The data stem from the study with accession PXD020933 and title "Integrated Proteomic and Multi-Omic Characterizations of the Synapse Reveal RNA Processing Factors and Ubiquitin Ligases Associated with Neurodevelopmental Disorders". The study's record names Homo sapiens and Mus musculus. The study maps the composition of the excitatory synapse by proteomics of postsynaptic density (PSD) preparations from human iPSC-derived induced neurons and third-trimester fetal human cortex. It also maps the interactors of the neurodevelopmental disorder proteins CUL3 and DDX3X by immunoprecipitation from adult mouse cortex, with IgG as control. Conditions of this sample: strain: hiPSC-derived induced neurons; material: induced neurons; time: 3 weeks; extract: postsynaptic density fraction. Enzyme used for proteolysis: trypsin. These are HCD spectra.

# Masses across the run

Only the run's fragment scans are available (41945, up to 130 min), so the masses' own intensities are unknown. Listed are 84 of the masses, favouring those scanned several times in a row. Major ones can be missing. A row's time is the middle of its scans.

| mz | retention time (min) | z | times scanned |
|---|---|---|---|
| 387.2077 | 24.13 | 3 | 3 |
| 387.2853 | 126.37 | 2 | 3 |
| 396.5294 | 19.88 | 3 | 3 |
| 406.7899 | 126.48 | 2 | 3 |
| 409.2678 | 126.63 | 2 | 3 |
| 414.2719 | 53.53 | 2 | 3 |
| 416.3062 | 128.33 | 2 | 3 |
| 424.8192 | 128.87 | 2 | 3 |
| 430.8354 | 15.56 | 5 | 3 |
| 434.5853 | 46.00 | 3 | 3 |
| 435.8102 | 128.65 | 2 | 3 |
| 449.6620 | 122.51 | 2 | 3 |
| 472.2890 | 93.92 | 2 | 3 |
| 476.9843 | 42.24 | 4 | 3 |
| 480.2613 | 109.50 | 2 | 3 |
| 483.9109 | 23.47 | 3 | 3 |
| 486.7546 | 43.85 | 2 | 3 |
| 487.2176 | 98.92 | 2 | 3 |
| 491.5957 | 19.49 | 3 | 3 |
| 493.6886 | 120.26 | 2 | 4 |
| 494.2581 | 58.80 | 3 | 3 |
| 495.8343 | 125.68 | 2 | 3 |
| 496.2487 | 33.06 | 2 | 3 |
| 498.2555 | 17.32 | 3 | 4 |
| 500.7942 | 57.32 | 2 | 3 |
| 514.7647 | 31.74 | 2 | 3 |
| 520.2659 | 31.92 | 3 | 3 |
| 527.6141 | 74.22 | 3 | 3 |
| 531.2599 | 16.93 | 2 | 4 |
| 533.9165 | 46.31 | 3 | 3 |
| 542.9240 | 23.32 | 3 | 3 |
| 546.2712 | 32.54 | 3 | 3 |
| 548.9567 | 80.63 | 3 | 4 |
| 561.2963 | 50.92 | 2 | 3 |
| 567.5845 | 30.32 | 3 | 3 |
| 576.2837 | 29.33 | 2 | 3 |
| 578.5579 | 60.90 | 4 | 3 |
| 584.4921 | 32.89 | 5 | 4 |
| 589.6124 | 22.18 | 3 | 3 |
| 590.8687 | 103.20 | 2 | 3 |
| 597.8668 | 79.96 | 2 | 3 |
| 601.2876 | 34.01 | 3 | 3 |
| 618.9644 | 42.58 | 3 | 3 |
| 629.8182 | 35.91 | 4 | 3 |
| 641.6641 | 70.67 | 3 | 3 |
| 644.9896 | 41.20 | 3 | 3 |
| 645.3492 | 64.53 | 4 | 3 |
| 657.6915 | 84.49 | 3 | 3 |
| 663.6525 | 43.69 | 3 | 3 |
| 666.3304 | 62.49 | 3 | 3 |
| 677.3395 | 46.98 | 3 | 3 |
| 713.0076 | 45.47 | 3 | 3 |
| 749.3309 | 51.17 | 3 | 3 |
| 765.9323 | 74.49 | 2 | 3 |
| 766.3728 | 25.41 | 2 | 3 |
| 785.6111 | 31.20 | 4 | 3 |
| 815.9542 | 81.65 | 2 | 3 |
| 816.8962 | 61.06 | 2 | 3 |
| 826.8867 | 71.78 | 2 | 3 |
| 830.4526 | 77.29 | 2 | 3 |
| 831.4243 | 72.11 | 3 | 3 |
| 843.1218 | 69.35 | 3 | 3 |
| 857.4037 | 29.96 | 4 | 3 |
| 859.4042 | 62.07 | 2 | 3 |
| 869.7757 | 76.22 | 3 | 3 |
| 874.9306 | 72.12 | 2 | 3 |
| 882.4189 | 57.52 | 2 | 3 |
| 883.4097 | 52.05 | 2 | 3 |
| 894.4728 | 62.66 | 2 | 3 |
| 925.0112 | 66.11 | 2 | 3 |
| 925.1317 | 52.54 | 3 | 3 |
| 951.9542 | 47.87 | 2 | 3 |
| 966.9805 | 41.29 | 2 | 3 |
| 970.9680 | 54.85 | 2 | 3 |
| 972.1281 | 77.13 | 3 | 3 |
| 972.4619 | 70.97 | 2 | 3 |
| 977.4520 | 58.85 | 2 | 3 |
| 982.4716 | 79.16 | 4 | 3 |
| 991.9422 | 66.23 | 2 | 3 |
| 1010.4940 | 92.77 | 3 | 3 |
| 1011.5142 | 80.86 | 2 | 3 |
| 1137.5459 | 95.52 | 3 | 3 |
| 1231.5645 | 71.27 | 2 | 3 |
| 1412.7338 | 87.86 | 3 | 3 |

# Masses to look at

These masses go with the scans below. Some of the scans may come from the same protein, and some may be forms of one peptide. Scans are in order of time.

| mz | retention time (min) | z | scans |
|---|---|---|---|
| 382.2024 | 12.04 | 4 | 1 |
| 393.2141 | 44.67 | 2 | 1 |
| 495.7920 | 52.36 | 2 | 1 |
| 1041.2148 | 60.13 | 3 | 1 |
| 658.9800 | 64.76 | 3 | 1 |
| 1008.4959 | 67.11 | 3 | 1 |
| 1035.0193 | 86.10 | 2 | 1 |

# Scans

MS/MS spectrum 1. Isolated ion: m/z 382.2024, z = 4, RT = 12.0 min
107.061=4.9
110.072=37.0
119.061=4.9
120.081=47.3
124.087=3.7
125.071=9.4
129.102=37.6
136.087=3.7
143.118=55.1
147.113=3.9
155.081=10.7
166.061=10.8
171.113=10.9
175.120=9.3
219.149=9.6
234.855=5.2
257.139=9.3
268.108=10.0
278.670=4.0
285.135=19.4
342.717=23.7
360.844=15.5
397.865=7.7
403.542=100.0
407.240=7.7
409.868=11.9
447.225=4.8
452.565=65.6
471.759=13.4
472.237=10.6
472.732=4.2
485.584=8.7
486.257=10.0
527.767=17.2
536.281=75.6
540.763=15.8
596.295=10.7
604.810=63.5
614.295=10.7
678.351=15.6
Sequence: AVFHEEEQRRPK (99%)
From: AP-3 complex subunit delta-1 (AP3D1, O14617)
Annotation: immonium H 110.072, immonium F 120.081, y1-H2O 129.102, a2 143.118, y1 147.113, b2 171.113, int. FH-CO 257.139, int. FH 285.135, y5++ 342.717, y9+++ 403.542, y6++ 407.240, y10+++ 452.565, y7++ 471.759, y11+++ 485.584, y8-NH3++ 527.767, y8++ 536.281, y9-NH3++ 596.295, y9++ 604.810, y10++ 678.351

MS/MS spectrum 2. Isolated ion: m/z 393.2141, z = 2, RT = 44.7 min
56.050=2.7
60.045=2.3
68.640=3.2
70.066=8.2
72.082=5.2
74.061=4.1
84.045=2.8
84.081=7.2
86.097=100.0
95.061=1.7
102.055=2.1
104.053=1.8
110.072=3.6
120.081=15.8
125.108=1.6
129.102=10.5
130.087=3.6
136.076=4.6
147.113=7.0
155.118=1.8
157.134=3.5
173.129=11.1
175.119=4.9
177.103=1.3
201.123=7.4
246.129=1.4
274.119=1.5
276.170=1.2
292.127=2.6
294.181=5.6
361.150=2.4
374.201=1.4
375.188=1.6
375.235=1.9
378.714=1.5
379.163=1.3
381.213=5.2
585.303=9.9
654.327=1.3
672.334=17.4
Sequence: LSGFSFK (99%)
From: Myristoylated alanine-rich C-kinase substrate (MARCKS, P29966)
Annotation: immonium S 60.045, immonium K-NH3 84.081, immonium L/I 86.097, immonium F 120.081, y1-H2O 129.102, y1-NH3 130.087, y1 147.113, a2 173.129, b2 201.123, int. SGF-H2O 274.119, y2-H2O 276.170, int. SGF 292.127, y2 294.181, int. SGFS 379.163, y3 381.213, y5 585.303, y6-H2O 654.327, y6 672.334

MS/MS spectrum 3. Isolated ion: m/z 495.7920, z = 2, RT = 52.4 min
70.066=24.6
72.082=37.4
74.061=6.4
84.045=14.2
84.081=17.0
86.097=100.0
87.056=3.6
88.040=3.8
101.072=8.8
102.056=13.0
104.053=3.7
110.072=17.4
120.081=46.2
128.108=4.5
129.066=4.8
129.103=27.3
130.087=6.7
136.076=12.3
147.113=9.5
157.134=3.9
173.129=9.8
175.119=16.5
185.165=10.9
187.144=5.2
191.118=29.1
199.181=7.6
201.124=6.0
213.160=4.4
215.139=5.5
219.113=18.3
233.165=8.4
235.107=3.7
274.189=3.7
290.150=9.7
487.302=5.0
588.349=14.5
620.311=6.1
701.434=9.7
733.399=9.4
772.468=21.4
Sequence: AFALTLQAR (99%)
From: Protocadherin gamma-B6 (PCDHGB6, Q9Y5F9)
Annotation: immonium T 74.061, immonium Q-NH3 84.045, immonium L/I 86.097, immonium Q 101.072, immonium F 120.081, y1 175.119, int. LT-CO 187.144, a2 191.118, int. LT 215.139, b2 219.113, b3 290.150, y4 487.302, y5 588.349, y6 701.434, y7 772.468

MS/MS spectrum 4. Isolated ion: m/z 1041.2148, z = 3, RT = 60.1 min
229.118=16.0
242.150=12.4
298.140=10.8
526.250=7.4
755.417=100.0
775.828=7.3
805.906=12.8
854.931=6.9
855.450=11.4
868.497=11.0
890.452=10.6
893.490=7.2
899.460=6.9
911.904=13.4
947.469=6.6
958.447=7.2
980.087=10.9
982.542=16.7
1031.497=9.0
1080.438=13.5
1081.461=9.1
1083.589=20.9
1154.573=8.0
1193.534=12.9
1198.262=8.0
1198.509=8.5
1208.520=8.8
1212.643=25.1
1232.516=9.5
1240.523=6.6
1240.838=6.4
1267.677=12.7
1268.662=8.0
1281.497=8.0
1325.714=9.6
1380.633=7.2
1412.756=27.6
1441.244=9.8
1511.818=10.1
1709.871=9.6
Sequence: IQC(+57.02)QGGASRPVIGTNAVSIETNIPLQQGGR (90%)
From: Disintegrin and metalloproteinase domain-containing protein 12 (ADAM12, O43184)
Annotation: b2 242.150, y7 755.417, b16++ 805.906, b17++ 855.450, y8 868.497, b18-NH3++ 890.452, b9 958.447, y9 982.542, y10 1083.589, b11 1154.573, y11 1212.643, y12 1325.714, y13 1412.756, y14 1511.818, b17 1709.871

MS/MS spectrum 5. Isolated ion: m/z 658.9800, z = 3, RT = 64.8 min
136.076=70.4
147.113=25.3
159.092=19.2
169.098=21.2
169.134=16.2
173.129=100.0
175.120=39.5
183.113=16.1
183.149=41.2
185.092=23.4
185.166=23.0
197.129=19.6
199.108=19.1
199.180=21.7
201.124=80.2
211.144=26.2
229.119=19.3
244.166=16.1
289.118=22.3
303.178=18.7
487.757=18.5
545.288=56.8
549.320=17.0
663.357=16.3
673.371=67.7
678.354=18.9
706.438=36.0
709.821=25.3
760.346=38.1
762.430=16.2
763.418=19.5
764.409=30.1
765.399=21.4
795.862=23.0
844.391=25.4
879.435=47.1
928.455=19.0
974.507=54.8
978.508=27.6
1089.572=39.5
Sequence: SLSPATWDC(+57.02)FHPGLC(+57.02)VK (90%)
From: Protocadherin gamma-B6 (PCDHGB6, Q9Y5F9)
Annotation: y1 147.113, immonium W 159.092, a2 173.129, b2-H2O 183.113, b2 201.124, y6 673.371, y11++ 709.821, y12++ 760.346, y13++ 795.862, y14++ 844.391

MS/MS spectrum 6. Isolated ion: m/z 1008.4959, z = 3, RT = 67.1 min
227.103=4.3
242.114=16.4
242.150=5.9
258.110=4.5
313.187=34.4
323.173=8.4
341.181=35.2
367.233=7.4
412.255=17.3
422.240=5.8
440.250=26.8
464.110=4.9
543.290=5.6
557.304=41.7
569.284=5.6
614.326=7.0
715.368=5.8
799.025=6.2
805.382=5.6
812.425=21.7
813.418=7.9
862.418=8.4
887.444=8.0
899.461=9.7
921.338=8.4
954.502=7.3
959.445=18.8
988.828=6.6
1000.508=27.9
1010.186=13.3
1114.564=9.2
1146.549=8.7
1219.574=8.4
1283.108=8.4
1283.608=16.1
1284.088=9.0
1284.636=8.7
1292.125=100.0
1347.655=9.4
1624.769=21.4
Sequence: SGPVVPPNYSEGTLPYSYNLC(+57.02)IAHTGTK selected as M+1 (90%)
From: Protocadherin gamma-B6 (PCDHGB6, Q9Y5F9)
Annotation: b3 242.114, a4 313.187, b4-H2O 323.173, b4 341.181, a5 412.255, b5-H2O 422.240, b5 440.250, y5 543.290, y6 614.326, y8 887.444, y9 1000.508, y10 1114.564, y23-H2O++ 1283.108, y23-NH3++ 1283.608, y23++ 1292.125, y12-NH3 1347.655, y14 1624.769

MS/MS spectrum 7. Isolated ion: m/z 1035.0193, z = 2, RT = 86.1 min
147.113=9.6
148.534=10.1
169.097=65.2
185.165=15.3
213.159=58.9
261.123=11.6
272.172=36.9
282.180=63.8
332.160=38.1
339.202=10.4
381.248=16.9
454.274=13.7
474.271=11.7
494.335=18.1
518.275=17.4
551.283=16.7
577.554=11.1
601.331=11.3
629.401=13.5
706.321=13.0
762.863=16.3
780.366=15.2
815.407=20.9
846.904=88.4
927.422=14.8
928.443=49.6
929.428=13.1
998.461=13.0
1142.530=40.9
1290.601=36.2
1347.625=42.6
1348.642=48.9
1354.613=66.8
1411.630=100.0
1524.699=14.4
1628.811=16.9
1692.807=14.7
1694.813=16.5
Sequence: VLYPALGPDGSAFFDM(+15.99)VPR selected as M+1 (99%)
From: Protocadherin gamma-B6 (PCDHGB6, Q9Y5F9)
Annotation: int. PA 169.097, a2 185.165, b2 213.159, int. YP 261.123, y2 272.172, int. PAL 282.180, int. YPA 332.160, int. PALG 339.202, y4-CH4SO 454.274, y4 518.275, int. PALGPD 551.283, y13++ 706.321, y14++ 762.863, y6 780.366, y16++ 846.904, y7 927.422, y17++ 928.443, y8 998.461, y10 1142.530, y13-CH4SO 1347.625, y12 1354.613, y13 1411.630, y14 1524.699, y16-CH4SO 1628.811, y16 1692.807

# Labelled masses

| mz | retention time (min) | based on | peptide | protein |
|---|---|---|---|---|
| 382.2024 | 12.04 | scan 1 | AVFHEEEQRRPK | AP3D1 |
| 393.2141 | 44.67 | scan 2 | LSGFSFK | MARCKS |
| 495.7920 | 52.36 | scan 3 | AFALTLQAR | PCDHGB6 |
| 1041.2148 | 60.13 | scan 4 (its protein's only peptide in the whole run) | IQC(+57.02)QGGASRPVIGTNAVSIETNIPLQQGGR | ADAM12 (rests on one peptide) |
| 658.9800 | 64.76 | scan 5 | SLSPATWDC(+57.02)FHPGLC(+57.02)VK | PCDHGB6 |
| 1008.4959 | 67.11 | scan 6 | SGPVVPPNYSEGTLPYSYNLC(+57.02)IAHTGTK selected as M+1 | PCDHGB6 |
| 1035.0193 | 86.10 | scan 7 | VLYPALGPDGSAFFDM(+15.99)VPR selected as M+1 | PCDHGB6 |

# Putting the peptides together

- Scans 3, 5, 6 and 7: 4 peptides of Protocadherin gamma-B6 (PCDHGB6, Q9Y5F9). These scans cover residues 527-535, 562-580 and 718-762 of its 930 residues.